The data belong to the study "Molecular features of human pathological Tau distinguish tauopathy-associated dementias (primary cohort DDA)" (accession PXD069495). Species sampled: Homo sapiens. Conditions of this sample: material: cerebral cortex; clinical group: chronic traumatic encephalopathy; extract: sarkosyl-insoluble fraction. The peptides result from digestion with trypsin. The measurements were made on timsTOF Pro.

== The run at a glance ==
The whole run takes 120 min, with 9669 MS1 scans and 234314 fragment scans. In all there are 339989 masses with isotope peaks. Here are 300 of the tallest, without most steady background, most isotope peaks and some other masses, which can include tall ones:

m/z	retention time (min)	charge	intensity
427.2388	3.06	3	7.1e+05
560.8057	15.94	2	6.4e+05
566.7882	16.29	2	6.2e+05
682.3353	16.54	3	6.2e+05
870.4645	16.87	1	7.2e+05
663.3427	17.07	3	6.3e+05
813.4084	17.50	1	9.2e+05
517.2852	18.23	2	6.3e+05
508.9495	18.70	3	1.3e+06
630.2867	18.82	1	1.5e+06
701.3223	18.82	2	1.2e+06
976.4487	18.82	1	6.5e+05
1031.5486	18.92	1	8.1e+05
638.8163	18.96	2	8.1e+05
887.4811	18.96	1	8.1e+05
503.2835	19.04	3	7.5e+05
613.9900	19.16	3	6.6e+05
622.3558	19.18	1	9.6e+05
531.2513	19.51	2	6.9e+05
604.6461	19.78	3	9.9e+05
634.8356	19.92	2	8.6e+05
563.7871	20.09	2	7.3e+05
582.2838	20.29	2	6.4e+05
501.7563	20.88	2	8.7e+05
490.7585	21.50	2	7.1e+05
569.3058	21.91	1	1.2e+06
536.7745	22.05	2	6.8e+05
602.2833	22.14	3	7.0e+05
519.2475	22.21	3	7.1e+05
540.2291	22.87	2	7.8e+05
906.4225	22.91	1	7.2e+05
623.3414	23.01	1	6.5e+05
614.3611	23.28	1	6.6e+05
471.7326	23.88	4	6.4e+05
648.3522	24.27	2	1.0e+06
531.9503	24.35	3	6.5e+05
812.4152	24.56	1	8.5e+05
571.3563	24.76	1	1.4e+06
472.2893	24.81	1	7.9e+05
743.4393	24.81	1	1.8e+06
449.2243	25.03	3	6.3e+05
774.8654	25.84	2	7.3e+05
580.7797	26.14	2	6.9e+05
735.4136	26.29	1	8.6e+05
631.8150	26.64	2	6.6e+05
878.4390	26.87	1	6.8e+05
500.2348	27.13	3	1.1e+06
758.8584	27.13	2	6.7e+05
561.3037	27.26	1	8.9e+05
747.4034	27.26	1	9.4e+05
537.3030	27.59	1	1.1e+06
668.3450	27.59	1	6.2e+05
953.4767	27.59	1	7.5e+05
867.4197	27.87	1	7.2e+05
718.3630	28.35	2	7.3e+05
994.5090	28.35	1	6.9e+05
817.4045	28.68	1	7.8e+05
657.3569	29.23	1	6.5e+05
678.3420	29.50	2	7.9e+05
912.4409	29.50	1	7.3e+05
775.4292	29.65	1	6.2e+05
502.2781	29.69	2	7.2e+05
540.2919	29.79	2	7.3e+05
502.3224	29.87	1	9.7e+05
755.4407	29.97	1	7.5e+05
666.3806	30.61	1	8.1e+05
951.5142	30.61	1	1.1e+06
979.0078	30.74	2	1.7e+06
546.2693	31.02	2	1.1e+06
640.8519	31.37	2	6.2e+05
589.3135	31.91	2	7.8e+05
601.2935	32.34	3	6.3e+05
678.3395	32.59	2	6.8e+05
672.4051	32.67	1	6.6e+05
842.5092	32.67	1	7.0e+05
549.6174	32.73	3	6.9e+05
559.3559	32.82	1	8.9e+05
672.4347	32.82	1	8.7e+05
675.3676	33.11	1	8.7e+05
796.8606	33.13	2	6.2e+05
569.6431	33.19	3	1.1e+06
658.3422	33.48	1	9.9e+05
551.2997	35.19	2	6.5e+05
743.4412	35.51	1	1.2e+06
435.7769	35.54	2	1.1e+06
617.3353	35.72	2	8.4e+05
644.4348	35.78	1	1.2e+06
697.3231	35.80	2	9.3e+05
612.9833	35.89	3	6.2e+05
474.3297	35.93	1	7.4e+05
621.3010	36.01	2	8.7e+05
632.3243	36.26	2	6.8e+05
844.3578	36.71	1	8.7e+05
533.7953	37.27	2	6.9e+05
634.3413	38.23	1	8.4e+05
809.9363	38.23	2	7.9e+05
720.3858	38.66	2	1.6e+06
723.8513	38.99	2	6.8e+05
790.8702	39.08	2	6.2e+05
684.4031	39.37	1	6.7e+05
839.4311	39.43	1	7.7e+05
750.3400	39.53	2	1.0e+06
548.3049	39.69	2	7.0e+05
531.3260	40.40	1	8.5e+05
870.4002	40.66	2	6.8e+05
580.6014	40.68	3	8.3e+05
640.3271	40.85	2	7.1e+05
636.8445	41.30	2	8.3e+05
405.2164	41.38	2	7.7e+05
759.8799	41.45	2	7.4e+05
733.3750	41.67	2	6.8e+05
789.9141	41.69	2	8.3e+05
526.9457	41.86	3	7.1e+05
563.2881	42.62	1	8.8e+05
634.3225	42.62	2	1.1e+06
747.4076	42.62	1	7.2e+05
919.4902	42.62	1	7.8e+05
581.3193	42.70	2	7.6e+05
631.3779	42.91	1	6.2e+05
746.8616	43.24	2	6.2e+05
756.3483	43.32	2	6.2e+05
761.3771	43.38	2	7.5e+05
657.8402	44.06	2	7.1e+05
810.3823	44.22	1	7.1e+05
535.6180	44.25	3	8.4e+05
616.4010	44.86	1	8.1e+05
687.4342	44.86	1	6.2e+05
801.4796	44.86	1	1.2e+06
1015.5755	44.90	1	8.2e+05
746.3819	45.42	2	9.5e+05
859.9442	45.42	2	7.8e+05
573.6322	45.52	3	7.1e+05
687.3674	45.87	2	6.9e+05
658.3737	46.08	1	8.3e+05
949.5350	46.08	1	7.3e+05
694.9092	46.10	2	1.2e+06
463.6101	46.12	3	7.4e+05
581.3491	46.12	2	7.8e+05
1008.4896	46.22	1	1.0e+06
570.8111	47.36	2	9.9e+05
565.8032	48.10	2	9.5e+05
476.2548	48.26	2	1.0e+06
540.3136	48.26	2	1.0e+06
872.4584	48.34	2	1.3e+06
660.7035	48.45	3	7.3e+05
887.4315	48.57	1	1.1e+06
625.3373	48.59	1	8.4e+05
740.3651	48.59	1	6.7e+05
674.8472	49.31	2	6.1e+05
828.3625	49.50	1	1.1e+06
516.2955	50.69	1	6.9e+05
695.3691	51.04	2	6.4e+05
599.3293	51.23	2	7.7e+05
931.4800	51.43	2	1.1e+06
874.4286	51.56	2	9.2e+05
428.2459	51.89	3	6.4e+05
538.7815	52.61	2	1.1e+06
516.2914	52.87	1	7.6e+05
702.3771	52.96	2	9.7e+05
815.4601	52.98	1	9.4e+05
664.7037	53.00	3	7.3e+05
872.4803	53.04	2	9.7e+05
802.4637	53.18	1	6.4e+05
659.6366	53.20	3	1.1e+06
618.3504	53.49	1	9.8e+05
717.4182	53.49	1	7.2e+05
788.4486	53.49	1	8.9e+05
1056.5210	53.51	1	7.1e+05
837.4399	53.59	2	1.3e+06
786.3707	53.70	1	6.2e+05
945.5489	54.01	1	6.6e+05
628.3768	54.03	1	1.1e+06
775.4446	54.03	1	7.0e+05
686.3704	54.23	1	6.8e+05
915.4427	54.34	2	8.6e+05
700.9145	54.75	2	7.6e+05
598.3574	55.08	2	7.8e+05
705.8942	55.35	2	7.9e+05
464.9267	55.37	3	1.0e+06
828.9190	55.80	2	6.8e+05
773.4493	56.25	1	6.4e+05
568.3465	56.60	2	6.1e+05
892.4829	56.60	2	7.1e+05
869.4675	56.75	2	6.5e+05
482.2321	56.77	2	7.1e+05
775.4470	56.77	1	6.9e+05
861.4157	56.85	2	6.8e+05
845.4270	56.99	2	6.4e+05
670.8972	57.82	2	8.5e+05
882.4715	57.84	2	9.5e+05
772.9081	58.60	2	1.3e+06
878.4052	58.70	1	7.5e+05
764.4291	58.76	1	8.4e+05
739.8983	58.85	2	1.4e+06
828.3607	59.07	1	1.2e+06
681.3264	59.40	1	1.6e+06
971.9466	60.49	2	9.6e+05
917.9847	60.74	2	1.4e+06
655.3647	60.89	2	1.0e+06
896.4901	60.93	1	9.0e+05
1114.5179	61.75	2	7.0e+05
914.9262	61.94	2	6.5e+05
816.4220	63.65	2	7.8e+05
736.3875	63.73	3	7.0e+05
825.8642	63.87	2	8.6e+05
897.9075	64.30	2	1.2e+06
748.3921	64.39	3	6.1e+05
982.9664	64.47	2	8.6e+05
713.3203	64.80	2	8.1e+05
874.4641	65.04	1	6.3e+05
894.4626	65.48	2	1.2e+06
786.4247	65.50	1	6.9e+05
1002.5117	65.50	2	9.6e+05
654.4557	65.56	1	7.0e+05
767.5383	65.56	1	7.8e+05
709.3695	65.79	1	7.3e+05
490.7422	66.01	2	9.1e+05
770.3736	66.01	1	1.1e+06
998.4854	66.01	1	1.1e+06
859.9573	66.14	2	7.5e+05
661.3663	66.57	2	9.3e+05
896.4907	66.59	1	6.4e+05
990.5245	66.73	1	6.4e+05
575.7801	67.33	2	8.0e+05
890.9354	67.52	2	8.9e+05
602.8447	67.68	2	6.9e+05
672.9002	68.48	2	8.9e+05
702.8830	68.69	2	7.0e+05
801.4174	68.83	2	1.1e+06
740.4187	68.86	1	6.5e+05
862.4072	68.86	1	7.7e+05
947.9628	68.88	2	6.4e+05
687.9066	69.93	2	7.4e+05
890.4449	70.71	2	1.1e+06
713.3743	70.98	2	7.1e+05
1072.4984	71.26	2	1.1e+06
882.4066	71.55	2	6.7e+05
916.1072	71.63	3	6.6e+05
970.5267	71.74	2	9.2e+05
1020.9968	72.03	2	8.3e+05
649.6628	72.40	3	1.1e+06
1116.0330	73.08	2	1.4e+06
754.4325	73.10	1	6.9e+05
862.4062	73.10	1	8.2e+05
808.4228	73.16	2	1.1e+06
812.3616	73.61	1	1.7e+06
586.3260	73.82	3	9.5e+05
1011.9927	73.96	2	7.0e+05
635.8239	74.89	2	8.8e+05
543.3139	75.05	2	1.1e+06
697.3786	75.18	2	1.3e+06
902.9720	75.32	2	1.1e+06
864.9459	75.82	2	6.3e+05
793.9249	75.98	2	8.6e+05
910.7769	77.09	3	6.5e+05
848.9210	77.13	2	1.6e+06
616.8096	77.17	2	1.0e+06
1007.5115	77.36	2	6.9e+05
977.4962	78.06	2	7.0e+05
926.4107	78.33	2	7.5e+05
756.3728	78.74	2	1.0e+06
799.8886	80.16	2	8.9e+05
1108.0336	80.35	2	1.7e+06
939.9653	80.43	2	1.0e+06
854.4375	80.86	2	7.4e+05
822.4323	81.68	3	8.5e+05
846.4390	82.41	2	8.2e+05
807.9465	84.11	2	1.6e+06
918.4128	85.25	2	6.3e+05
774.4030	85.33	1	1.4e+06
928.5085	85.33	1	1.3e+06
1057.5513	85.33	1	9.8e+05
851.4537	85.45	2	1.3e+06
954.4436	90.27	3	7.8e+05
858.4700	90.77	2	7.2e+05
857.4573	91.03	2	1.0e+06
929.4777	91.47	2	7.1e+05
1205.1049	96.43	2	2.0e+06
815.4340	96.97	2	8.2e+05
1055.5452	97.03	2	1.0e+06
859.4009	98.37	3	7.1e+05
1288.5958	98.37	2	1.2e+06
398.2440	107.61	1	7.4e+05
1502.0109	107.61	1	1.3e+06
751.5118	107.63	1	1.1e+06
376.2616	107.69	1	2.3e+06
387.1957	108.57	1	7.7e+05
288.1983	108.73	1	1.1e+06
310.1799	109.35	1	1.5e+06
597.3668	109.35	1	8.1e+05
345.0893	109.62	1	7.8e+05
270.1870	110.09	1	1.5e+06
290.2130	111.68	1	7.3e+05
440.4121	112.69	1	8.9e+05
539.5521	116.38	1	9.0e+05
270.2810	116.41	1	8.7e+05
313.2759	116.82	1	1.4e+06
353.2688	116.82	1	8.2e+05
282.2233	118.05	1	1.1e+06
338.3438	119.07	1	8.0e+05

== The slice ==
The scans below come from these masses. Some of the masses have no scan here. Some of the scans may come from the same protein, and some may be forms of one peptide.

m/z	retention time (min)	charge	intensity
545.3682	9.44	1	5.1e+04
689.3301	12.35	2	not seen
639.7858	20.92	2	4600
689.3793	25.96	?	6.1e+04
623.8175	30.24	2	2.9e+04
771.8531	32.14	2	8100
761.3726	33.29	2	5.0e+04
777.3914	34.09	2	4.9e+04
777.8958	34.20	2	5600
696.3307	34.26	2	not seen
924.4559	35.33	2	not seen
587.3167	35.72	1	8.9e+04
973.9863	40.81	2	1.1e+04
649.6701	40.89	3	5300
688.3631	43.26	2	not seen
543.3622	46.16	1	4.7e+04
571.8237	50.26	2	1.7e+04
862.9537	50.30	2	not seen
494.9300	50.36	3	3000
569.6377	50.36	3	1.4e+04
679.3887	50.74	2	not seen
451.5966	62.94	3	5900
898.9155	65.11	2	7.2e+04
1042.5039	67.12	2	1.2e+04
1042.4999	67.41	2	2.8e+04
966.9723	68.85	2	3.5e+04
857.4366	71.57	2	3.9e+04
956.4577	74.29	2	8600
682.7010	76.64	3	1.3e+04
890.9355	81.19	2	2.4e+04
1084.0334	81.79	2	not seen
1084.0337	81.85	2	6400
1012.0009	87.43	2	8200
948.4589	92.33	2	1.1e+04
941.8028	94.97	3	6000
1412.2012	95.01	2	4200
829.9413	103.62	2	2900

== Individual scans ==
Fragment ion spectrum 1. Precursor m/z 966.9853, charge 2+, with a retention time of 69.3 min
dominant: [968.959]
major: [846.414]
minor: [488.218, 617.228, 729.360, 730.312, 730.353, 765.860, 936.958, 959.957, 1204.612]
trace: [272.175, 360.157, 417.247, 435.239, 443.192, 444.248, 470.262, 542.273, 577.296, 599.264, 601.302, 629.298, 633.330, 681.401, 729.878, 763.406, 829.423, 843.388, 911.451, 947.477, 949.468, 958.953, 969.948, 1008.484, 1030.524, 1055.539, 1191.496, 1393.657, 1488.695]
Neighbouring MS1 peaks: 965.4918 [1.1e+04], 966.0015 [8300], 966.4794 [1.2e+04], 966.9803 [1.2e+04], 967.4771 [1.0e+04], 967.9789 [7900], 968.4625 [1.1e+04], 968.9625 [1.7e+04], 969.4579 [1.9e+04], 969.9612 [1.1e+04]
Peak identities: 846.414: y14^2, 729.360: b6, 1204.612: y10, 488.218: QPDF internal, 435.239: y3, 763.406: y6, 360.157: PDF internal, 272.175: y2, 1008.484: y8, 601.302: b5
Proposed peptide: LQPDFQPVC(+71.04)ASQLYPR
Conf.: fairly high, 90%
Source protein: Dynactin subunit 4 (DCTN4, Q9UJW0)

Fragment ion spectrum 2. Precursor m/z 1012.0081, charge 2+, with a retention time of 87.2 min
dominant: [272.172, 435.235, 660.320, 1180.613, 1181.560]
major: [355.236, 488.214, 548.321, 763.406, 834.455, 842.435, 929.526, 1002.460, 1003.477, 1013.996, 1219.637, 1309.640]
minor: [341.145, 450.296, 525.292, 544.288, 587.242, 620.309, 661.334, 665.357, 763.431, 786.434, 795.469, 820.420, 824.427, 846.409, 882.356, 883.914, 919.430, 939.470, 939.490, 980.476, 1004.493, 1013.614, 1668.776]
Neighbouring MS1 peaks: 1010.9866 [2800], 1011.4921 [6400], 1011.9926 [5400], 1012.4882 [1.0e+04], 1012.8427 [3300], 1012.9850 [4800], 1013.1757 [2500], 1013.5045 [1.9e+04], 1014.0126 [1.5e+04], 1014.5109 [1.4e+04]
Relative to scan 1, the neutral mass is about 90.05 Da heavier. The peaks in common include that scan's y2, y3 and y6.
Peak identities: 272.172: y2, 1181.560: y10, 435.235: y3, 548.321: y4, 355.236: b3, 842.435: b7, 1003.477: precursor-NH3^2, 763.406: y6, 834.455: y7, 1309.640: y11, 488.214: QPDF internal, 341.145: QPD internal, 824.427: b7-H2O, 1668.776: y14, 939.490: b8
Proposed peptide: LLQPDFQPVC(+47.98)ASQLYPR
Conf.: fairly high, 85%
Source protein: Dynactin subunit 4 (DCTN4, Q9UJW0)

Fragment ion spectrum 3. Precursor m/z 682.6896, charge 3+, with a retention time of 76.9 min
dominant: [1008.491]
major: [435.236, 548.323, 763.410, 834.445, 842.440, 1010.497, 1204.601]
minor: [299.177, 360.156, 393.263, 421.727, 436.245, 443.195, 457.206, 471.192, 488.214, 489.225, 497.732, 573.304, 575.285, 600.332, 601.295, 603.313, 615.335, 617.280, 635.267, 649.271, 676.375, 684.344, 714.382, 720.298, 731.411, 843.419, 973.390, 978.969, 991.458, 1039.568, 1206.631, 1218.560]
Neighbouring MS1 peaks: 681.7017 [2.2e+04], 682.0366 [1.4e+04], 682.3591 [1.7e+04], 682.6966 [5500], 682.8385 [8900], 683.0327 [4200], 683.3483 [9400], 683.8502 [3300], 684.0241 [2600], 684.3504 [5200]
Compared with scan 2, the neutral mass is about 23.05 Da heavier. Recurring here: scan 2's b7, y3, y4, y6 and y7. Moved by the same mass: scan 2's y10 to 1204.601.
Peak identities: 1008.491: y8, 842.440: b7, 548.323: y4, 834.445: y7, 763.410: y6, 435.236: y3, 1204.601: y10, 488.214: QPDF internal, 360.156: PDF internal, 676.375: y5, 714.382: b6, 991.458: y8-NH3
Proposed peptide: LLQPDFQPVC(+71.04)ASQLYPR
Conf.: high, 99%
Source protein: Dynactin subunit 4 (DCTN4, Q9UJW0)

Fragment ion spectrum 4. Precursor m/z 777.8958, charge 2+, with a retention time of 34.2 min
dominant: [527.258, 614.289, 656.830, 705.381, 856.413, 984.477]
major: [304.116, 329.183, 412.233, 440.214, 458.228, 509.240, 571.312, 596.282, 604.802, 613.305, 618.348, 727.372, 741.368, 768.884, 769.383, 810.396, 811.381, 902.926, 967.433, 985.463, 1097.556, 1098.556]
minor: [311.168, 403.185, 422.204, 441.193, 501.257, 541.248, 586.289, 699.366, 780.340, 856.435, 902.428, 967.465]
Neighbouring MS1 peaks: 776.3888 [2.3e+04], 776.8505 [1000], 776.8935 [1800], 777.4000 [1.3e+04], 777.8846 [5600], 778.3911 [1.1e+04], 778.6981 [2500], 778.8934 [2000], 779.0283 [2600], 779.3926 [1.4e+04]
Peak identities: 614.289: y5, 984.477: y8, 527.258: y4, 656.830: y11^2, 856.413: y7, 727.372: y6, 571.312: b5, 769.383: precursor-NH3^2, 1098.556: y9 13C, 329.183: LSQ internal, 810.396: b7-H2O, 1097.556: y9, 458.228: b4, 596.282: y5-H2O, 440.214: b4-H2O, 967.433: y8-NH3, 604.802: y10-NH3^2, 768.884: precursor-H2O^2, 811.381: b7-NH3, 412.233: y3, 613.305: y10^2, 699.366: b6, 441.193: b4-NH3
Proposed peptide: ELSQLQELSN(+0.98)HQK
Conf.: fairly high, 95%
Source protein: Kinesin heavy chain isoform 5C (KIF5C, O60282)

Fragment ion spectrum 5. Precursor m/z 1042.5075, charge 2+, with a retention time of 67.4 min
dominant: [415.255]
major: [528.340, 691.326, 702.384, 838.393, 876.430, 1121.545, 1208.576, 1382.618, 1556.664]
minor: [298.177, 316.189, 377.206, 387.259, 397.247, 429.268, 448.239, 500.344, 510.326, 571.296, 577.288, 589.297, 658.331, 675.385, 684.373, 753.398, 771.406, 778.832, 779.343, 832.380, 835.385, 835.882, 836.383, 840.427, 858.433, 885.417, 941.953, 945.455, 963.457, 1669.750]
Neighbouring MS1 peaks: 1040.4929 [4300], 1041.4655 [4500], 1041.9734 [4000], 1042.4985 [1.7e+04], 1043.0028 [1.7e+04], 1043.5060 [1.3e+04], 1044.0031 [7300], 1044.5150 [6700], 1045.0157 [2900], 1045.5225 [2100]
Peak identities: 415.255: b4, 1121.545: y10, 528.340: b5, 1208.576: y11, 691.326: y6, 876.430: b7, 1556.664: y13, 838.393: y7, 1382.618: y12, 702.384: b6, 510.326: b5-H2O, 448.239: y4, 316.189: b3, 836.383: y14^2 13C2, 963.457: b8, 835.882: y14^2 13C, 500.344: a5, 387.259: a4, 1669.750: y14, 298.177: b3-H2O, 684.373: b6-H2O, 835.385: y14^2, 577.288: y5, 377.206: y3, 778.832: y13^2, 945.455: b8-H2O, 397.247: b4-H2O
Proposed peptide: TTIVIC(+71.04)C(+71.04)SPSVFNEAETK
Conf.: high, 99%
Source protein: Kinesin heavy chain isoform 5C (KIF5C, O60282)

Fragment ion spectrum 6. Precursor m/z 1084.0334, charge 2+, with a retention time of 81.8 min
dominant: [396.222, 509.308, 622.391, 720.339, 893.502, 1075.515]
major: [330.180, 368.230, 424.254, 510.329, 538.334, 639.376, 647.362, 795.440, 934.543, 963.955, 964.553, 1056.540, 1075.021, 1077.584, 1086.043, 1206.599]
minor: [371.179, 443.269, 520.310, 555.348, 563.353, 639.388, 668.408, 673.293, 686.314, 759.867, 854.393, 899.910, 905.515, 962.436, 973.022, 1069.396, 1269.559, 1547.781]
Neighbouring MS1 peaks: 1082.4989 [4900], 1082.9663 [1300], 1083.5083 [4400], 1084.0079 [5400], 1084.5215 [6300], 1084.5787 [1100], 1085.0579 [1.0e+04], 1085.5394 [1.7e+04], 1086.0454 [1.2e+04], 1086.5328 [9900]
Peak identities: 1075.515: precursor-NH3^2, 720.339: y6, 1075.021: precursor-H2O^2, 538.334: b5-NH3, 639.376: b6-NH3, 424.254: b4-H2O, 854.393: y14-H2O^2, 1269.559: y10, 555.348: b5
Proposed peptide: QLLSLTNQC(+71.04)FDIEEEVSK
Conf.: low, 60%
Source protein: Serine/threonine-protein kinase TBK1 (TBK1, Q9UHD2), if the peptide is right

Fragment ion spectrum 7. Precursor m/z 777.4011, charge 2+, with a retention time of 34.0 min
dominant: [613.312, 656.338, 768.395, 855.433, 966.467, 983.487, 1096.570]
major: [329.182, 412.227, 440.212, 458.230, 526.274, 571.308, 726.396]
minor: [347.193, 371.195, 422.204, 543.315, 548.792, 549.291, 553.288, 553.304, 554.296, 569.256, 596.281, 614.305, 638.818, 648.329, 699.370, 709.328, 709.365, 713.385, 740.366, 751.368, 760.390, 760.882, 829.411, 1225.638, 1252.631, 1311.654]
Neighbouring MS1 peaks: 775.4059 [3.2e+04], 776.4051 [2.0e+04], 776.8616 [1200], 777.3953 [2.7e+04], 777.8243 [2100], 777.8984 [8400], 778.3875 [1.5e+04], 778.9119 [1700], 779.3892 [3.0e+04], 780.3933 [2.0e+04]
Compared with scan 4, the neutral mass is about 0.99 Da lighter. Shared peaks include that scan's b4, b5, b6 and y3. Shifted by that mass: scan 4's y4 to 526.274, y5 to 613.312, y6 to 726.396, y7 to 855.433, y8 to 983.487.
Peak identities: 613.312: y5, 983.487: y8, 1096.570: y9, 656.338: y11^2, 768.395: precursor-H2O^2, 855.433: y7, 966.467: y8-NH3, 726.396: y6, 412.227: y3, 526.274: y4, 440.212: b4-H2O, 571.308: b5, 458.230: b4, 329.182: LSQ internal, 543.315: a5, 596.281: y5-NH3, 1311.654: y11, 371.195: LQE internal, 549.291: y9^2 13C, 699.370: b6, 553.304: b5-H2O, 709.365: y6-NH3, 548.792: y9^2
Proposed peptide: ELSQLQELSNHQK
Conf.: high, 99%
Source protein: Kinesin heavy chain isoform 5C (KIF5C, O60282)

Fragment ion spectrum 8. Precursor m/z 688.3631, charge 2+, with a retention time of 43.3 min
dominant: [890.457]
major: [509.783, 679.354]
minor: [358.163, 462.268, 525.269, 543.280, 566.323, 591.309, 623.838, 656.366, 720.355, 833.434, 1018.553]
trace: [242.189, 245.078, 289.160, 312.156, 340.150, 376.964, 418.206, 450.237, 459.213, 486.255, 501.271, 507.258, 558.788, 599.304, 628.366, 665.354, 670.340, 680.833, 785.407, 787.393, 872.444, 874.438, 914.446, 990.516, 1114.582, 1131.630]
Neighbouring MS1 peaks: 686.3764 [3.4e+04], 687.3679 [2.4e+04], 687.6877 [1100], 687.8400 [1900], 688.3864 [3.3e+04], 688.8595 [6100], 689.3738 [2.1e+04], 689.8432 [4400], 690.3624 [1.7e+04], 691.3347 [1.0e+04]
Peak identities: 890.457: y8, 679.354: precursor-H2O^2, 509.783: y9^2, 720.355: y6, 566.323: y10^2, 1018.553: y9, 833.434: y7, 462.268: y4, 591.309: y5, 623.838: y11^2, 543.280: b5, 656.366: b6, 525.269: b5-H2O, 358.163: b3, 245.078: b2, 914.446: b8, 486.255: b4, 242.189: LK internal, 501.271: y9-NH3^2, 785.407: b7, 872.444: y8-H2O, 1131.630: y10, 628.366: a6, 340.150: b3-H2O, 1114.582: b10, 459.213: EETV internal
Proposed peptide: EDLKGLEETVSR
Conf.: high, 99%
Source protein: Kinesin heavy chain isoform 5C (KIF5C, O60282)

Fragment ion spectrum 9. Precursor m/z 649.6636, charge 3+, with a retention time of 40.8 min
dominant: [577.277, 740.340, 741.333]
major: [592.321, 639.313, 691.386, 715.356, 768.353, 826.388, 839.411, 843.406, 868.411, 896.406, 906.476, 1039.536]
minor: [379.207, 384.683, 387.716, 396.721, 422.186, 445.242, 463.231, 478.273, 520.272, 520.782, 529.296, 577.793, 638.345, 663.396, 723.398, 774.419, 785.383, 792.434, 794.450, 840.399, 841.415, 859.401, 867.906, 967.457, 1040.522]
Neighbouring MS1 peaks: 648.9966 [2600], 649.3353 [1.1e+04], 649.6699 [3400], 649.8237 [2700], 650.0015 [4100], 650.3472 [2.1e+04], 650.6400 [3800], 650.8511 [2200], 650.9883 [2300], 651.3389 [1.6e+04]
Peak identities: 740.340: y6, 577.277: y5, 868.411: y15^2 13C, 839.411: y7, 867.906: y15^2, 723.398: b7, 967.457: y8, 463.231: y4, 859.401: y15-NH3^2
Proposed peptide: VLPPNTTQEQVYNAC(+71.04)AK
Conf.: fairly high, 90%
Source protein: Kinesin heavy chain isoform 5C (KIF5C, O60282)
Likely also present: HLQVNVTNPVQC(+71.04)SLHGK, 3+, precursor 649.01. Ions: 379.207: b3, 478.273: b4, 592.321: b5, 691.386: b6, 715.356: y6, 792.434: b7, 843.406: y7, 906.476: b8, 1039.536: y9

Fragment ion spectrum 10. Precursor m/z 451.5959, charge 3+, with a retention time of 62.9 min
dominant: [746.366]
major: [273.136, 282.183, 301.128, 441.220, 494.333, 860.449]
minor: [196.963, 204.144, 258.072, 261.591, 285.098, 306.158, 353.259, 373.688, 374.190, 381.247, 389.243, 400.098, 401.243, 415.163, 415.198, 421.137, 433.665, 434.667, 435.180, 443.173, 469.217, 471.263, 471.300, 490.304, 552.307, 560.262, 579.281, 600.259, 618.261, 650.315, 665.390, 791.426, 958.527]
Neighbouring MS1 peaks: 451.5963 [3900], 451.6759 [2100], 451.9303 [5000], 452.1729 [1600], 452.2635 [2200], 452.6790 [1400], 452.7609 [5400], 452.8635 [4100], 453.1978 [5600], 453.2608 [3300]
Peak identities: 746.366: y6, 441.220: y3, 494.333: b5, 282.183: b3, 958.527: y8, 600.259: PAHYM internal, 306.158: PAH internal, 373.688: y6^2
Proposed peptide: LPALVIPAHYMK
Conf.: low, 55%
Source protein: Protein FAM171A1 (FAM171A1, Q5VUB5), if the peptide is right

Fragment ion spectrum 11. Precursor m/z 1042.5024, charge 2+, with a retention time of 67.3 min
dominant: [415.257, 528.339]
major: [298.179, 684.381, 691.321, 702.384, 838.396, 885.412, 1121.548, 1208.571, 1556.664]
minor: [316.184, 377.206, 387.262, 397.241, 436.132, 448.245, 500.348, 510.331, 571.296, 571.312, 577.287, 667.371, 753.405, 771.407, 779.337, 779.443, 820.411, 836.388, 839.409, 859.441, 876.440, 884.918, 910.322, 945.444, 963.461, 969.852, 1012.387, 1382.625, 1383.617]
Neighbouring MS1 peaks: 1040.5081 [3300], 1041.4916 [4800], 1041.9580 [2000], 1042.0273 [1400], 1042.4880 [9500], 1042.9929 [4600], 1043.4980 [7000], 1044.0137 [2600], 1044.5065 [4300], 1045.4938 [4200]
Same precursor as scan 5 and at about the same time. The peaks in common include scan 5's y4, y5, y6, y7, y10, y11, y12 and y13.
Peak identities: 415.257: b4, 528.339: b5, 1121.548: y10, 702.384: b6, 684.381: b6-H2O, 1208.571: y11, 1556.664: y13, 838.396: y7, 298.179: b3-H2O, 691.321: y6, 885.412: y15^2 13C, 448.245: y4, 316.184: b3, 1383.617: y12 13C, 963.461: b8, 1382.625: y12, 510.331: b5-H2O, 387.262: a4, 884.918: y15^2, 377.206: y3, 436.132: C(+71.04)C(+71.04)S internal, 500.348: a5, 876.440: b7, 577.287: y5, 945.444: b8-H2O, 397.241: b4-H2O
Proposed peptide: TTIVIC(+71.04)C(+71.04)SPSVFNEAETK
Conf.: high, 99%
Source protein: Kinesin heavy chain isoform 5C (KIF5C, O60282)

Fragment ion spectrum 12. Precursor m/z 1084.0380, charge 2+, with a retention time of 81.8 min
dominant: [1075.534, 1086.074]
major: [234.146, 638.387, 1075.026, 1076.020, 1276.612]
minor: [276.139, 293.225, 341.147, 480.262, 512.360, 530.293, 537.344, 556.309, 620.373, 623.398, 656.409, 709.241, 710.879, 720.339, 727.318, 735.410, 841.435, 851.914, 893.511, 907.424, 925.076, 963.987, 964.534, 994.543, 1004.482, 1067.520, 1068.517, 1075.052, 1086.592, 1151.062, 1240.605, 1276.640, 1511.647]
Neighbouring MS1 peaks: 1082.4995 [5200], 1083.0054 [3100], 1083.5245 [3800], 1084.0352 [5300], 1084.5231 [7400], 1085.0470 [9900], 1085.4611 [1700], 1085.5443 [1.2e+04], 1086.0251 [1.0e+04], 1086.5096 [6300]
Peak identities: 1075.534: precursor-NH3^2, 1075.026: precursor-H2O^2, 638.387: b6-H2O, 234.146: y2, 1511.647: y12, 537.344: b5-H2O, 656.409: b6, 720.339: y6
Proposed peptide: QLLSLTNQC(+71.04)FDIEEEVSK
Conf.: low, 60%
Source protein: Serine/threonine-protein kinase TBK1 (TBK1, Q9UHD2), if the peptide is right

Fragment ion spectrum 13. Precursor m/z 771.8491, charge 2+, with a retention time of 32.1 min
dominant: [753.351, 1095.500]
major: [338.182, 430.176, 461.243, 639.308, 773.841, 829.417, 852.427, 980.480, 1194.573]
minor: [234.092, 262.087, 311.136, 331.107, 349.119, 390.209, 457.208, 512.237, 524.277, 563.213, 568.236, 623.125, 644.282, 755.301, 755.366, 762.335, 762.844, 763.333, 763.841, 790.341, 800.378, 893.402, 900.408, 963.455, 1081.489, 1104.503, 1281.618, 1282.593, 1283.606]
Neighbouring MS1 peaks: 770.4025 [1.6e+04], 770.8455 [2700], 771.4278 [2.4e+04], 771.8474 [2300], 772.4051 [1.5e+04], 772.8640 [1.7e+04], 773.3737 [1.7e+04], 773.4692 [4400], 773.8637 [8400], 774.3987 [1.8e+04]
Peak identities: 1095.500: y9, 753.351: y6, 852.427: y7, 980.480: y8, 430.176: b4-H2O, 639.308: y5, 338.182: y2, 1194.573: y10, 1281.618: y11, 262.087: b2, 563.213: b5, 331.107: b3-H2O, 763.841: precursor-NH3^2 13C, 762.844: precursor-H2O^2, 524.277: y4, 349.119: b3, 234.092: a2, 963.455: y8-NH3, 763.333: precursor-NH3^2, 790.341: b7
Proposed peptide: C(+71.04)SSVDQVNDSVYR
Conf.: high, 99%
Source protein: Protein FAM171A1 (FAM171A1, Q5VUB5)

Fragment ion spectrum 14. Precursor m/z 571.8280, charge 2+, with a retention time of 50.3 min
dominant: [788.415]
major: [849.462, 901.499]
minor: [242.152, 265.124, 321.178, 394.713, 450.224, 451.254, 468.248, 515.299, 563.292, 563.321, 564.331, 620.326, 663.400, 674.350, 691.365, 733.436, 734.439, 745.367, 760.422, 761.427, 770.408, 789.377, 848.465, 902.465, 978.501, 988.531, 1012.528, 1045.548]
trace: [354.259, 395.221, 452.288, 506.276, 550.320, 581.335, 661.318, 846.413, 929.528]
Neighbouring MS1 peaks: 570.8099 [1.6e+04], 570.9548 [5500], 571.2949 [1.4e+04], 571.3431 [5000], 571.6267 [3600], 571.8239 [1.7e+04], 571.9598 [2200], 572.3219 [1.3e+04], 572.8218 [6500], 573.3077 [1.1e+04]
Peak identities: 788.415: y8, 901.499: y9, 242.152: b2, 620.326: y6, 691.365: y7, 450.224: y4, 1012.528: y10-NH3, 394.713: y8^2, 770.408: y8-H2O, 468.248: PAGLE internal, 451.254: y9^2, 321.178: y3, 506.276: y10-H2O^2, 452.288: b4
Proposed peptide: LQLPAGLESSK
Conf.: high, 99%
Source protein: Protein FAM171A1 (FAM171A1, Q5VUB5)

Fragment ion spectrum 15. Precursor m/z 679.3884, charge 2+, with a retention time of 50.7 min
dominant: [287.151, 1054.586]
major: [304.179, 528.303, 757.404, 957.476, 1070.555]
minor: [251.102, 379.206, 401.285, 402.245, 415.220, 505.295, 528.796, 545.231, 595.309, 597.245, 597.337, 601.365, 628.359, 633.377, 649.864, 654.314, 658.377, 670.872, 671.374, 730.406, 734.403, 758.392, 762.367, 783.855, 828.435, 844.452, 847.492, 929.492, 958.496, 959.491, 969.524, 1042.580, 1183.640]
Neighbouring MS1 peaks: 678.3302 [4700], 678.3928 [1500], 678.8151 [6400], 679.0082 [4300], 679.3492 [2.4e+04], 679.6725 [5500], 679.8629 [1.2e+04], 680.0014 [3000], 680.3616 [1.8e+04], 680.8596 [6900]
Peak identities: 1054.586: y9, 287.151: b2-NH3, 957.476: b8, 1070.555: b9, 757.404: b6, 304.179: b2, 828.435: b7, 601.365: y5, 1183.640: b10, 671.374: precursor-NH3^2 13C, 844.452: y7, 597.337: y10-NH3^2, 379.206: b6^2, 670.872: precursor-NH3^2, 628.359: b5, 730.406: y6, 401.285: y3
Proposed peptide: FRPLNEAEILR
Conf.: high, 99%
Source protein: Kinesin heavy chain isoform 5C (KIF5C, O60282)

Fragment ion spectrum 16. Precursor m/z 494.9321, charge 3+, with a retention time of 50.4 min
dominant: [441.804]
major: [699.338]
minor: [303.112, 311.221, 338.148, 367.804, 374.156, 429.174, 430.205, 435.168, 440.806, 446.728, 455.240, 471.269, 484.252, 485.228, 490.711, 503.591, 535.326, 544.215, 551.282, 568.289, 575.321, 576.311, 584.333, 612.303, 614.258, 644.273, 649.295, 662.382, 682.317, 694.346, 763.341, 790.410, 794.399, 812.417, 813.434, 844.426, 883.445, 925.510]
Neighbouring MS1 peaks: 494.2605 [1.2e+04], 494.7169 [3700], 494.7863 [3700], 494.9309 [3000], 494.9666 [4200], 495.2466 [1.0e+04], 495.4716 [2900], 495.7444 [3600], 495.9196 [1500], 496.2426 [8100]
Peak identities: 699.338: y6, 925.510: y8, 484.252: y4, 794.399: y7-H2O, 812.417: y7, 612.303: y5, 575.321: y10-NH3^2, 682.317: y6-NH3
Proposed peptide: AAC(+71.04)QLLISQHEAK
Conf.: fairly high, 90%
Source protein: Kinesin heavy chain isoform 5C (KIF5C, O60282)

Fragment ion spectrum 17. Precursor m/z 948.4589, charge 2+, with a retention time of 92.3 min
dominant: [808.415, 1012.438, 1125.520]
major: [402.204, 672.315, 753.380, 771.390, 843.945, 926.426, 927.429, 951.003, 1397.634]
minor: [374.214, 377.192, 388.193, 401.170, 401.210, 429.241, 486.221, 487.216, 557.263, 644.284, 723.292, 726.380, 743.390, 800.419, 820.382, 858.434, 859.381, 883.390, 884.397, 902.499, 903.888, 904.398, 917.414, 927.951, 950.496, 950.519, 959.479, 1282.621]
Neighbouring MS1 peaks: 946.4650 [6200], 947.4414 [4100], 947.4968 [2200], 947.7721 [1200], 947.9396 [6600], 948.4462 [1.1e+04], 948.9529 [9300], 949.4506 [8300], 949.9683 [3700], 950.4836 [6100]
Peak identities: 1125.520: y9, 1012.438: y8, 771.390: b8, 753.380: b8-H2O, 672.315: b7, 884.397: y7 13C, 401.210: b4, 883.390: y7, 743.390: a8, 377.192: y3
Proposed peptide: TLADVN(+0.98)GVIEEEFTMAR
Conf.: medium, 65%
Source protein: Kinesin heavy chain isoform 5C (KIF5C, O60282), if the peptide is right

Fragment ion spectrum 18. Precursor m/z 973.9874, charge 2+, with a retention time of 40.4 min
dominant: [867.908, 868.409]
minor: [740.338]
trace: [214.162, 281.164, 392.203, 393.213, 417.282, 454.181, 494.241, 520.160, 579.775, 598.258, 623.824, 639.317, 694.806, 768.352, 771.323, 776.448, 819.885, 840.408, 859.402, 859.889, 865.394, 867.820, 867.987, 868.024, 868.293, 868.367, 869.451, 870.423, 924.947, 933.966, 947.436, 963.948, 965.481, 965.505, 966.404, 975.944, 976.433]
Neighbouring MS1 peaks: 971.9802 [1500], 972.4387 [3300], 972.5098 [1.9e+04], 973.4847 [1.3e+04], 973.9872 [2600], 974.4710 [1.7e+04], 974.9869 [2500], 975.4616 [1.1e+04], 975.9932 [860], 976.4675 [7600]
Peak identities: 867.908: y15^2, 740.338: y6, 392.203: y3, 859.402: y15-NH3^2, 965.481: precursor-NH3^2
Proposed peptide: VLPPNTTQEQVYNAC(+71.04)AK
Conf.: low, 60%
Source protein: Kinesin heavy chain isoform 5C (KIF5C, O60282), if the peptide is right

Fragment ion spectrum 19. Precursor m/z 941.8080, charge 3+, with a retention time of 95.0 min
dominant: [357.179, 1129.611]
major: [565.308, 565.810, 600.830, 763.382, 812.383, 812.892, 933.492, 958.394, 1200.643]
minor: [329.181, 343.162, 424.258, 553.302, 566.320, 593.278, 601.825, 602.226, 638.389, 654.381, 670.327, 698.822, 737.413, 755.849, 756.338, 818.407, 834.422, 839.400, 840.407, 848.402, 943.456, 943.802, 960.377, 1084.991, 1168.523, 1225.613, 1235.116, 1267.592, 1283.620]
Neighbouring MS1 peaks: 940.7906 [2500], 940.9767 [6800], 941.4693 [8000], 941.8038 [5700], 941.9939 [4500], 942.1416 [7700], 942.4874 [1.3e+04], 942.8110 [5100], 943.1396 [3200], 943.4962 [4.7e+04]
Peak identities: 1129.611: y11, 357.179: b3, 763.382: y7, 1200.643: y12, 565.810: y11^2 13C, 565.308: y11^2, 600.830: y12^2, 958.394: b8, 933.492: y9, 593.278: y5, 1168.523: b10, 834.422: y8, 602.226: PC(+71.04)DNT internal, 343.162: IDN internal, 553.302: PIIDN internal, 424.258: PVVAG internal, 329.181: a3, 1225.613: y23-NH3^2
Proposed peptide: NLEPC(+71.04)DNTPIIDNIAPVVAGISTEEK
Conf.: fairly high, 90%
Source protein: Kinesin heavy chain isoform 5C (KIF5C, O60282)

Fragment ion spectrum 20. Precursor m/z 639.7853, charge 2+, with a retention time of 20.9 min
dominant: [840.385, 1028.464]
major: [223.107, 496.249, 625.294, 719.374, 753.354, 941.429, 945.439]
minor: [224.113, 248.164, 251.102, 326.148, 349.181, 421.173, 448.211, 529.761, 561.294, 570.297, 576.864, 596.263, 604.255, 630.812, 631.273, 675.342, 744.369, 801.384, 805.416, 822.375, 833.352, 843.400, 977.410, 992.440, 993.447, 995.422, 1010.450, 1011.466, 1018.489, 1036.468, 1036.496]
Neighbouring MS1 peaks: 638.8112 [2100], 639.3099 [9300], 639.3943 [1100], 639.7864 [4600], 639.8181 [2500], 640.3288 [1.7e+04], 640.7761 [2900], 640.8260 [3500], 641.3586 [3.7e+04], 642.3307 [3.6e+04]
Peak identities: 1028.464: y9, 840.385: y7, 753.354: y6, 941.429: y8, 625.294: y5, 496.249: y4, 223.107: a2, 349.181: y3, 251.102: b2, 822.375: y7-H2O, 421.173: b4-H2O, 596.263: y10^2, 631.273: precursor-NH3^2, 1010.450: y9-H2O
Proposed peptide: SYSTSQEFSSR
Conf.: high, 99%
Source protein: Protein FAM171A1 (FAM171A1, Q5VUB5)

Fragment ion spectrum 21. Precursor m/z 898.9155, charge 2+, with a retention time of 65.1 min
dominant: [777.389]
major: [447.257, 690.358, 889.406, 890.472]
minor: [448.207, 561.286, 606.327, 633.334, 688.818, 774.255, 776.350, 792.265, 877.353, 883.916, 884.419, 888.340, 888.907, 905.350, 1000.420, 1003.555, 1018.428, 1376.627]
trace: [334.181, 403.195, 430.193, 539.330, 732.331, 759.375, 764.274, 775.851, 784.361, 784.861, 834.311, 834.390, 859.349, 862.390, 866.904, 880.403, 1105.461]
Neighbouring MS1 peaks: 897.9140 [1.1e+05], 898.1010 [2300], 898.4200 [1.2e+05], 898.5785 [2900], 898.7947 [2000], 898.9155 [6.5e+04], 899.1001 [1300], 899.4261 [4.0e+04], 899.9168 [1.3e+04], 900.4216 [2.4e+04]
Peak identities: 688.818: y12^2, 448.207: y4, 1376.627: y12, 776.350: b7, 561.286: y5, 403.195: b4-H2O, 732.331: y13^2, 334.181: b3, 430.193: y4-H2O, 775.851: y14^2
Proposed peptide: FVSSPEEVM(+15.99)DVIDEGK
Conf.: fairly high, 90%
Source protein: Kinesin heavy chain isoform 5C (KIF5C, O60282)

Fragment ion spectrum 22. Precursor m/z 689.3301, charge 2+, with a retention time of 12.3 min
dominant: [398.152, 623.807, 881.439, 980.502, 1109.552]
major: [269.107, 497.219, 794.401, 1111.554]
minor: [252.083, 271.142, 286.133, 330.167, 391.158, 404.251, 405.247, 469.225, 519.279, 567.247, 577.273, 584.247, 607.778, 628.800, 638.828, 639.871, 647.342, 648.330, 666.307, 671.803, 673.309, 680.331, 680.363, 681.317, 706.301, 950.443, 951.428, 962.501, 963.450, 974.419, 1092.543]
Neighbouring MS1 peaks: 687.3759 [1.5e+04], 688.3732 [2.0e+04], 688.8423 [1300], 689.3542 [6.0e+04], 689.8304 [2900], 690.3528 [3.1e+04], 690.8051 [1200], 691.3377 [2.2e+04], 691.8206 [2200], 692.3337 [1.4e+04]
Peak identities: 398.152: b3, 623.807: y10^2, 980.502: y8, 881.439: y7, 1109.552: y9, 269.107: b2, 794.401: y6, 497.219: b4, 680.331: precursor-H2O^2, 519.279: y4, 584.247: b5, 469.225: a4, 962.501: y8-H2O, 404.251: y3, 647.342: y5
Proposed peptide: MHEVSFQDKEK
Conf.: high, 99%
Source protein: Kinesin heavy chain isoform 5C (KIF5C, O60282)

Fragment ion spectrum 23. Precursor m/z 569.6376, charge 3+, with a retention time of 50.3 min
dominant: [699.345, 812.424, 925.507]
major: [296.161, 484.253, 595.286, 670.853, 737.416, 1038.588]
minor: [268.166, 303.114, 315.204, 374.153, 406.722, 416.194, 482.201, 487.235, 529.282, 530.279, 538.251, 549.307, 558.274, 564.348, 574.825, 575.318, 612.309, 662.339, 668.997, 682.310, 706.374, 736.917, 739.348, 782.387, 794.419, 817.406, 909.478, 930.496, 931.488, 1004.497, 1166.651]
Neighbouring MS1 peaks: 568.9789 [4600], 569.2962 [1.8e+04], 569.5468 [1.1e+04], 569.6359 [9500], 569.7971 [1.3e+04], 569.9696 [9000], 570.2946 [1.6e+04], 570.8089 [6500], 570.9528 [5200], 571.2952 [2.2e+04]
Against scan 16, the neutral mass is about 224.12 Da heavier. The two peak together, so the shorter may have broken off the longer in the ion source. Shared peaks include scan 16's y4, y5, y6, y7 and y8.
Peak identities: 699.345: y6, 812.424: y7, 925.507: y8, 1038.588: y9, 484.253: y4, 595.286: y5-NH3, 670.853: y11^2, 296.161: b3, 487.235: AC(+71.04)QL internal, 575.318: y10-NH3^2, 574.825: y10-H2O^2, 416.194: C(+71.04)QL internal, 612.309: y5, 303.114: C(+71.04)Q internal, 782.387: b7, 706.374: y12^2, 662.339: y11-NH3^2, 529.282: C(+71.04)QLL internal, 482.201: SQHE internal, 406.722: y7^2, 1166.651: y10, 268.166: a3, 794.419: y7-H2O, 682.310: y6-NH3
Proposed peptide: (-18.01)-ELAAC(+71.04)QLLISQHEAK
Conf.: medium, 70%
Source protein: Kinesin heavy chain isoform 5C (KIF5C, O60282), if the peptide is right

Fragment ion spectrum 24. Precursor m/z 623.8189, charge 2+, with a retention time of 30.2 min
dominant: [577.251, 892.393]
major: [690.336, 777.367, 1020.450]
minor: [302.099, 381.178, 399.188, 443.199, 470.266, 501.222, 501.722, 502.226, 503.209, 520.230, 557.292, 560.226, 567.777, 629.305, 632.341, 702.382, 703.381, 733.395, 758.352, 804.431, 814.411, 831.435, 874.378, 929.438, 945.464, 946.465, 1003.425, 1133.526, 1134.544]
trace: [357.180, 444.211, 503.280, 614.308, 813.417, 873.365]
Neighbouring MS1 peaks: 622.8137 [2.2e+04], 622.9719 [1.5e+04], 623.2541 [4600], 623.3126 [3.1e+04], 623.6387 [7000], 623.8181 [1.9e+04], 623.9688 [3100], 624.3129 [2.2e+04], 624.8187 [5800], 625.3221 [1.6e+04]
Peak identities: 577.251: y5, 892.393: y8, 1020.450: y9, 777.367: y7, 690.336: y6, 502.226: y9-H2O^2 13C, 520.230: y4, 501.722: y9-H2O^2, 1003.425: y9-NH3, 1133.526: y10, 874.378: y8-H2O, 557.292: b5, 560.226: y5-NH3, 503.209: y4-NH3, 470.266: b4, 444.211: LQDS internal, 357.180: LQD internal
Proposed peptide: ILQDSLGGNC(+71.04)R
Conf.: high, 99%
Source protein: Kinesin heavy chain isoform 5C (KIF5C, O60282) (or a close relative)

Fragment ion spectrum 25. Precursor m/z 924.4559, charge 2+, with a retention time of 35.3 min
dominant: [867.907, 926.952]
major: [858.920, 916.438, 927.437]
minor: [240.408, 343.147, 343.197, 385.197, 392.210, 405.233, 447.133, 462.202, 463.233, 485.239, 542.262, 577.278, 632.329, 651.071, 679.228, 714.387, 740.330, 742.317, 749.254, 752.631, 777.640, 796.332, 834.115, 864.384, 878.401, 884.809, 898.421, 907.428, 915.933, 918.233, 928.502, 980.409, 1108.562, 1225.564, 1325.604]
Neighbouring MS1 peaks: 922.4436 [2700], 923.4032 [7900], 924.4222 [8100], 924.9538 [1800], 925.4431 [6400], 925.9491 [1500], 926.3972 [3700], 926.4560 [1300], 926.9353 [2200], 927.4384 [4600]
Relative to scan 9, the neutral mass is about 99.07 Da lighter. The peaks in common include scan 9's y4, y5, y6 and y15^2.
Peak identities: 867.907: y15^2, 916.438: precursor-NH3^2 13C, 740.330: y6, 915.933: precursor-NH3^2, 577.278: y5, 1108.562: b10, 463.233: y4, 1325.604: y11
Proposed peptide: LPPNTTQEQVYNAC(+71.04)AK
Conf.: medium, 80%
Source protein: Kinesin heavy chain isoform 5C (KIF5C, O60282), if the peptide is right

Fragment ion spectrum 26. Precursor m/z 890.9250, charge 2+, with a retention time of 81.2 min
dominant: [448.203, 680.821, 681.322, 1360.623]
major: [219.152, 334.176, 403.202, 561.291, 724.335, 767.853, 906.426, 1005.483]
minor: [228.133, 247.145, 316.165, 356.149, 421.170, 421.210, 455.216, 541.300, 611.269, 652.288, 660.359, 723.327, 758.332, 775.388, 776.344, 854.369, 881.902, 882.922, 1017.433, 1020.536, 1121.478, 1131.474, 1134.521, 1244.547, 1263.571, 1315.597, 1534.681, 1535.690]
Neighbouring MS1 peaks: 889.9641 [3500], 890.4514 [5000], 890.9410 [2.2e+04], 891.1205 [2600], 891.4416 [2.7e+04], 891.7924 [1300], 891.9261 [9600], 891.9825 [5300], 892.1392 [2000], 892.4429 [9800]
Relative to scan 21, the neutral mass is about 15.98 Da lighter. Recurring here: that scan's b3, b7, y4 and y5. Shifted by that mass, divided by the ion's charge: scan 21's y12 to 1360.623, y12^2 to 680.821, y13^2 to 724.335, y14^2 to 767.853.
Peak identities: 681.322: y12^2 13C, 680.821: y12^2, 1360.623: y12, 448.203: y4, 561.291: y5, 403.202: b4-H2O, 906.426: y8, 724.335: y13^2, 1005.483: y9, 219.152: a2, 767.853: y14^2, 334.176: b3, 421.210: b4, 1535.690: y14 13C, 660.359: y6, 316.165: b3-H2O, 1534.681: y14, 247.145: b2, 775.388: y7, 776.344: b7, 758.332: b7-H2O, 1263.571: y11, 455.216: PEEV internal, 1121.478: b10, 881.902: precursor-H2O^2, 1134.521: y10
Proposed peptide: FVSSPEEVMDVIDEGK
Conf.: high, 99%
Source protein: Kinesin heavy chain isoform 5C (KIF5C, O60282)

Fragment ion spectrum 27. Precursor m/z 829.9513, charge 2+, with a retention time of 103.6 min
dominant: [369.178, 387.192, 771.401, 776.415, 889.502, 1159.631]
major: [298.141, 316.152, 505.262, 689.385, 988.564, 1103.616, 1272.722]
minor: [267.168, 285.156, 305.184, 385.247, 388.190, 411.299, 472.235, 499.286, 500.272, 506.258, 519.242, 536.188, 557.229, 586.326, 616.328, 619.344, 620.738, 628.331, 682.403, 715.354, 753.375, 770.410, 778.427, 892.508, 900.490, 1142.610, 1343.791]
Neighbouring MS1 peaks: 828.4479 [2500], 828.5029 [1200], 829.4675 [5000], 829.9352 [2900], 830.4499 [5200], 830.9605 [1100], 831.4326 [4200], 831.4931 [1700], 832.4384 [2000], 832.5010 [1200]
Peak identities: 889.502: y9, 776.415: y8, 1159.631: y12, 369.178: b4-H2O, 387.192: b4, 298.141: b3-H2O, 505.262: y5, 1272.722: y13, 689.385: y7, 316.152: b3, 988.564: y10, 770.410: b8, 500.272: b5, 753.375: b8-NH3, 285.156: LGN internal, 305.184: y3, 385.247: LSAL internal, 1142.610: y12-NH3
Proposed peptide: (+27.99)-SLSALGNVISALAEGTK
Conf.: fairly high, 85%
Source protein: Kinesin heavy chain isoform 5C (KIF5C, O60282) (or a close relative)

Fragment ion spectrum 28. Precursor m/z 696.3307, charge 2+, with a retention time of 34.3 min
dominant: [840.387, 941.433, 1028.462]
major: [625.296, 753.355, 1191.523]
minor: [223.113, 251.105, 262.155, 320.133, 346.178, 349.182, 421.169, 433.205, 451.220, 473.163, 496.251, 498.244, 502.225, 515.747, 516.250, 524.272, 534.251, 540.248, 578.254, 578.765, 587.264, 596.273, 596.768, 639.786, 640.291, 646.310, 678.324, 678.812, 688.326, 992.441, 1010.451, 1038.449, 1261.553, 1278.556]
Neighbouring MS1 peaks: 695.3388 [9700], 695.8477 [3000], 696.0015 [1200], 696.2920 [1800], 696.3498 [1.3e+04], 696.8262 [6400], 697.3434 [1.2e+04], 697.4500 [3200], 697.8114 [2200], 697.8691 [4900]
Compared with scan 20, this peptide measures about 113.09 Da heavier. The peaks in common include that scan's y3, y4, y5, y6, y7, y8, y9 and y10^2.
Peak identities: 1028.462: y9, 840.387: y7, 941.433: y8, 625.296: y5, 753.355: y6, 1191.523: y10, 1278.556: y11, 496.251: y4, 596.273: y10^2, 349.182: y3, 346.178: b3-H2O, 262.155: y2, 640.291: y11^2 13C, 1010.451: y9-H2O, 451.220: b4, 534.251: b5-H2O, 433.205: b4-H2O, 251.105: SY internal, 587.264: y10-H2O^2, 639.786: y11^2, 1261.553: y11-NH3
Proposed peptide: LSYSTSQEFSSR
Conf.: high, 99%
Source protein: Protein FAM171A1 (FAM171A1, Q5VUB5)

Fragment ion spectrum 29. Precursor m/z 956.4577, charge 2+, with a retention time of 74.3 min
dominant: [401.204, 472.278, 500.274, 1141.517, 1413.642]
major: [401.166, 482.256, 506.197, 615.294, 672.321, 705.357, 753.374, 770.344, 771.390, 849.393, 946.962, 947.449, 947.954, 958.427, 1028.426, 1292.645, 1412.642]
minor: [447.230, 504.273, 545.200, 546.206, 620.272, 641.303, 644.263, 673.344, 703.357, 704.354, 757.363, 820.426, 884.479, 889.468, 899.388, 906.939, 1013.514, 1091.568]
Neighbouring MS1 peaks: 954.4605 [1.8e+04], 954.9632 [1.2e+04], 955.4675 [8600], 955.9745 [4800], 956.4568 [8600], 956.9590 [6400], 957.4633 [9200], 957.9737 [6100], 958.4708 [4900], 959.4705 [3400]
Peak identities: 401.204: b4, 1141.517: y9, 472.278: a5, 500.274: b5, 1028.426: y8, 771.390: b8, 672.321: b7, 947.954: precursor-NH3^2, 753.374: b8-H2O, 770.344: y6, 1412.642: y12, 482.256: b5-H2O, 401.166: ADVN(+0.98) internal, 947.449: precursor-H2O^2, 849.393: y15^2, 615.294: b6, 884.479: b9, 641.303: y5, 1013.514: b10, 899.388: y7
Proposed peptide: TLADVN(+0.98)GVIEEEFTM(+15.99)AR
Conf.: high, 98%
Source protein: Kinesin heavy chain isoform 5C (KIF5C, O60282)

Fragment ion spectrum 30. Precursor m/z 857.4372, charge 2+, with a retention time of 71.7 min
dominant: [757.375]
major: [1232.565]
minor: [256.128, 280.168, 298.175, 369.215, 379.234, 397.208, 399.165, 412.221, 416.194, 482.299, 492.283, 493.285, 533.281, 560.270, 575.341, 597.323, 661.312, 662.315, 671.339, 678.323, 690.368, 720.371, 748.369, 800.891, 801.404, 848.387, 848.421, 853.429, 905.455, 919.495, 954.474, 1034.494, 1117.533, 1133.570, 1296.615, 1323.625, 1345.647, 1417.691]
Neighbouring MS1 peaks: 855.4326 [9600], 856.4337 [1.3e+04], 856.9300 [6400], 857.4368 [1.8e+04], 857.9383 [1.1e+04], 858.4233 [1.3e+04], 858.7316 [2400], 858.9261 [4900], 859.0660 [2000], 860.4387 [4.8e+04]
Peak identities: 757.375: y13^2, 1232.565: y10, 1117.533: y9, 954.474: y8, 482.299: b5, 575.341: y5, 280.168: b3-H2O, 298.175: b3, 800.891: y14^2, 1345.647: y11, 369.215: b4, 690.368: y6, 397.208: PAID internal, 853.429: y7, 748.369: y13-H2O^2, 256.128: SPA internal, 560.270: PAIDY internal, 597.323: b6, 848.421: precursor-H2O^2
Proposed peptide: ISPAIDYTYDSDILK
Conf.: high, 99%
Source protein: eIF-2-alpha kinase GCN2 (EIF2AK4, Q9P2K8)
Likely also present: NPGFYVEANPMPTFK, 2+, precursor 856.42. Ions: 416.194: b4, 492.283: y4, 678.323: b6, 720.371: y6, 905.455: y8, 1034.494: y9, 1133.570: y10

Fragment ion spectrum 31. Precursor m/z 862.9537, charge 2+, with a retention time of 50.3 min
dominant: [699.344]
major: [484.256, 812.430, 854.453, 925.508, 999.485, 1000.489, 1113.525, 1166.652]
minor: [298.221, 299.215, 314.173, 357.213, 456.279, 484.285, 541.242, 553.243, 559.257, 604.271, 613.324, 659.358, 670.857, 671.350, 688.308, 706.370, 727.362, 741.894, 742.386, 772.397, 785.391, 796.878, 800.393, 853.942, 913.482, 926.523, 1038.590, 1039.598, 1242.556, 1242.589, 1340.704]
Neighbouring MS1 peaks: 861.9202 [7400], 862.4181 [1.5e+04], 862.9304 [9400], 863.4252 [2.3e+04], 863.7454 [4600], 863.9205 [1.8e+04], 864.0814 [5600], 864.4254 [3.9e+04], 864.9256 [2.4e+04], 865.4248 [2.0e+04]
Compared with scan 16, this peptide measures about 242.12 Da heavier. The peaks in common include scan 16's y4, y6, y7 and y8.
Peak identities: 699.344: y6, 925.508: y8, 812.430: y7, 484.256: y4, 854.453: precursor-NH3^2, 1166.652: y10, 800.393: b7, 314.173: b3, 706.370: y12^2, 1340.704: y11, 1039.598: y9 13C, 853.942: precursor-H2O^2, 1038.590: y9, 741.894: y13^2, 541.242: b5-H2O, 913.482: b8, 559.257: b5, 670.857: y11^2
Proposed peptide: ELAAC(+71.04)QLLISQHEAK
Conf.: high, 99%
Source protein: Kinesin heavy chain isoform 5C (KIF5C, O60282)

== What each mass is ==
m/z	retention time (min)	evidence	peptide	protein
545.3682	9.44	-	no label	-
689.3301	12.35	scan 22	MHEVSFQDKEK	KIF5C
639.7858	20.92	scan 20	SYSTSQEFSSR	FAM171A1
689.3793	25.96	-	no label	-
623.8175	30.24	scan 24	ILQDSLGGNC(+71.04)R	KIF5C (or a close relative)
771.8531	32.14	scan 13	C(+71.04)SSVDQVNDSVYR	FAM171A1
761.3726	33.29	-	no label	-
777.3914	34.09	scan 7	ELSQLQELSNHQK	KIF5C
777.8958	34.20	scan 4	ELSQLQELSN(+0.98)HQK	KIF5C
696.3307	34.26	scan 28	LSYSTSQEFSSR	FAM171A1
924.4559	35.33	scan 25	LPPNTTQEQVYNAC(+71.04)AK (uncertain)	KIF5C, if the peptide is right
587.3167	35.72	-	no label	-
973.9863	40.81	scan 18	VLPPNTTQEQVYNAC(+71.04)AK (uncertain)	KIF5C, if the peptide is right
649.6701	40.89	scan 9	VLPPNTTQEQVYNAC(+71.04)AK	KIF5C
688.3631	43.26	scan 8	EDLKGLEETVSR	KIF5C
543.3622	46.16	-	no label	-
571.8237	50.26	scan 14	LQLPAGLESSK	FAM171A1
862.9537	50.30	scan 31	ELAAC(+71.04)QLLISQHEAK	KIF5C
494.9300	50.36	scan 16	AAC(+71.04)QLLISQHEAK	KIF5C
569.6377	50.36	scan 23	(-18.01)-ELAAC(+71.04)QLLISQHEAK (uncertain)	KIF5C, if the peptide is right
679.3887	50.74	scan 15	FRPLNEAEILR	KIF5C
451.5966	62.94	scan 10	LPALVIPAHYMK (uncertain)	FAM171A1, if the peptide is right
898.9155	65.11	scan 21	FVSSPEEVM(+15.99)DVIDEGK	KIF5C
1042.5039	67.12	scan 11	TTIVIC(+71.04)C(+71.04)SPSVFNEAETK	KIF5C
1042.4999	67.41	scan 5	TTIVIC(+71.04)C(+71.04)SPSVFNEAETK	KIF5C
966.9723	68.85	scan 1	LQPDFQPVC(+71.04)ASQLYPR	DCTN4
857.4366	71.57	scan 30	ISPAIDYTYDSDILK	EIF2AK4
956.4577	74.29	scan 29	TLADVN(+0.98)GVIEEEFTM(+15.99)AR	KIF5C
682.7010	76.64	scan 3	LLQPDFQPVC(+71.04)ASQLYPR	DCTN4
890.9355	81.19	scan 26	FVSSPEEVMDVIDEGK	KIF5C
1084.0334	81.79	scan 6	QLLSLTNQC(+71.04)FDIEEEVSK (uncertain)	TBK1, if the peptide is right
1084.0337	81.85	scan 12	QLLSLTNQC(+71.04)FDIEEEVSK (uncertain)	TBK1, if the peptide is right
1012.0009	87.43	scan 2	LLQPDFQPVC(+47.98)ASQLYPR	DCTN4
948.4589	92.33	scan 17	TLADVN(+0.98)GVIEEEFTMAR (uncertain)	KIF5C, if the peptide is right
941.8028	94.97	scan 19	NLEPC(+71.04)DNTPIIDNIAPVVAGISTEEK	KIF5C
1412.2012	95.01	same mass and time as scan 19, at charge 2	NLEPC(+71.04)DNTPIIDNIAPVVAGISTEEK	KIF5C
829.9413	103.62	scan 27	(+27.99)-SLSALGNVISALAEGTK	KIF5C (or a close relative)

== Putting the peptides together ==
- Scans 1, 2 and 3: 2 peptides of Dynactin subunit 4 (DCTN4, Q9UJW0). These scans cover residues 249-265 of its 460 residues.
- Scans 4, 5, 7, 8, 9, 11, 15, 16, 19, 21, 22, 24, 26, 27, 29 and 31: 13 peptides of Kinesin heavy chain isoform 5C (KIF5C, O60282). These scans cover residues 15-25, 52-68, 173-188, 258-274, 287-315, 389-414, 532-544, 572-588, 625-639, 677-687 and 782-793 of its 957 residues. 2 of the peptides could also come from a close relative. Scans 17, 18, 23 and 25 may belong here too.
- Scans 13, 14, 20 and 28: 4 peptides of Protein FAM171A1 (FAM171A1, Q5VUB5). These scans cover residues 342-352, 417-428 and 563-575 of its 890 residues. Scan 10 may belong here too.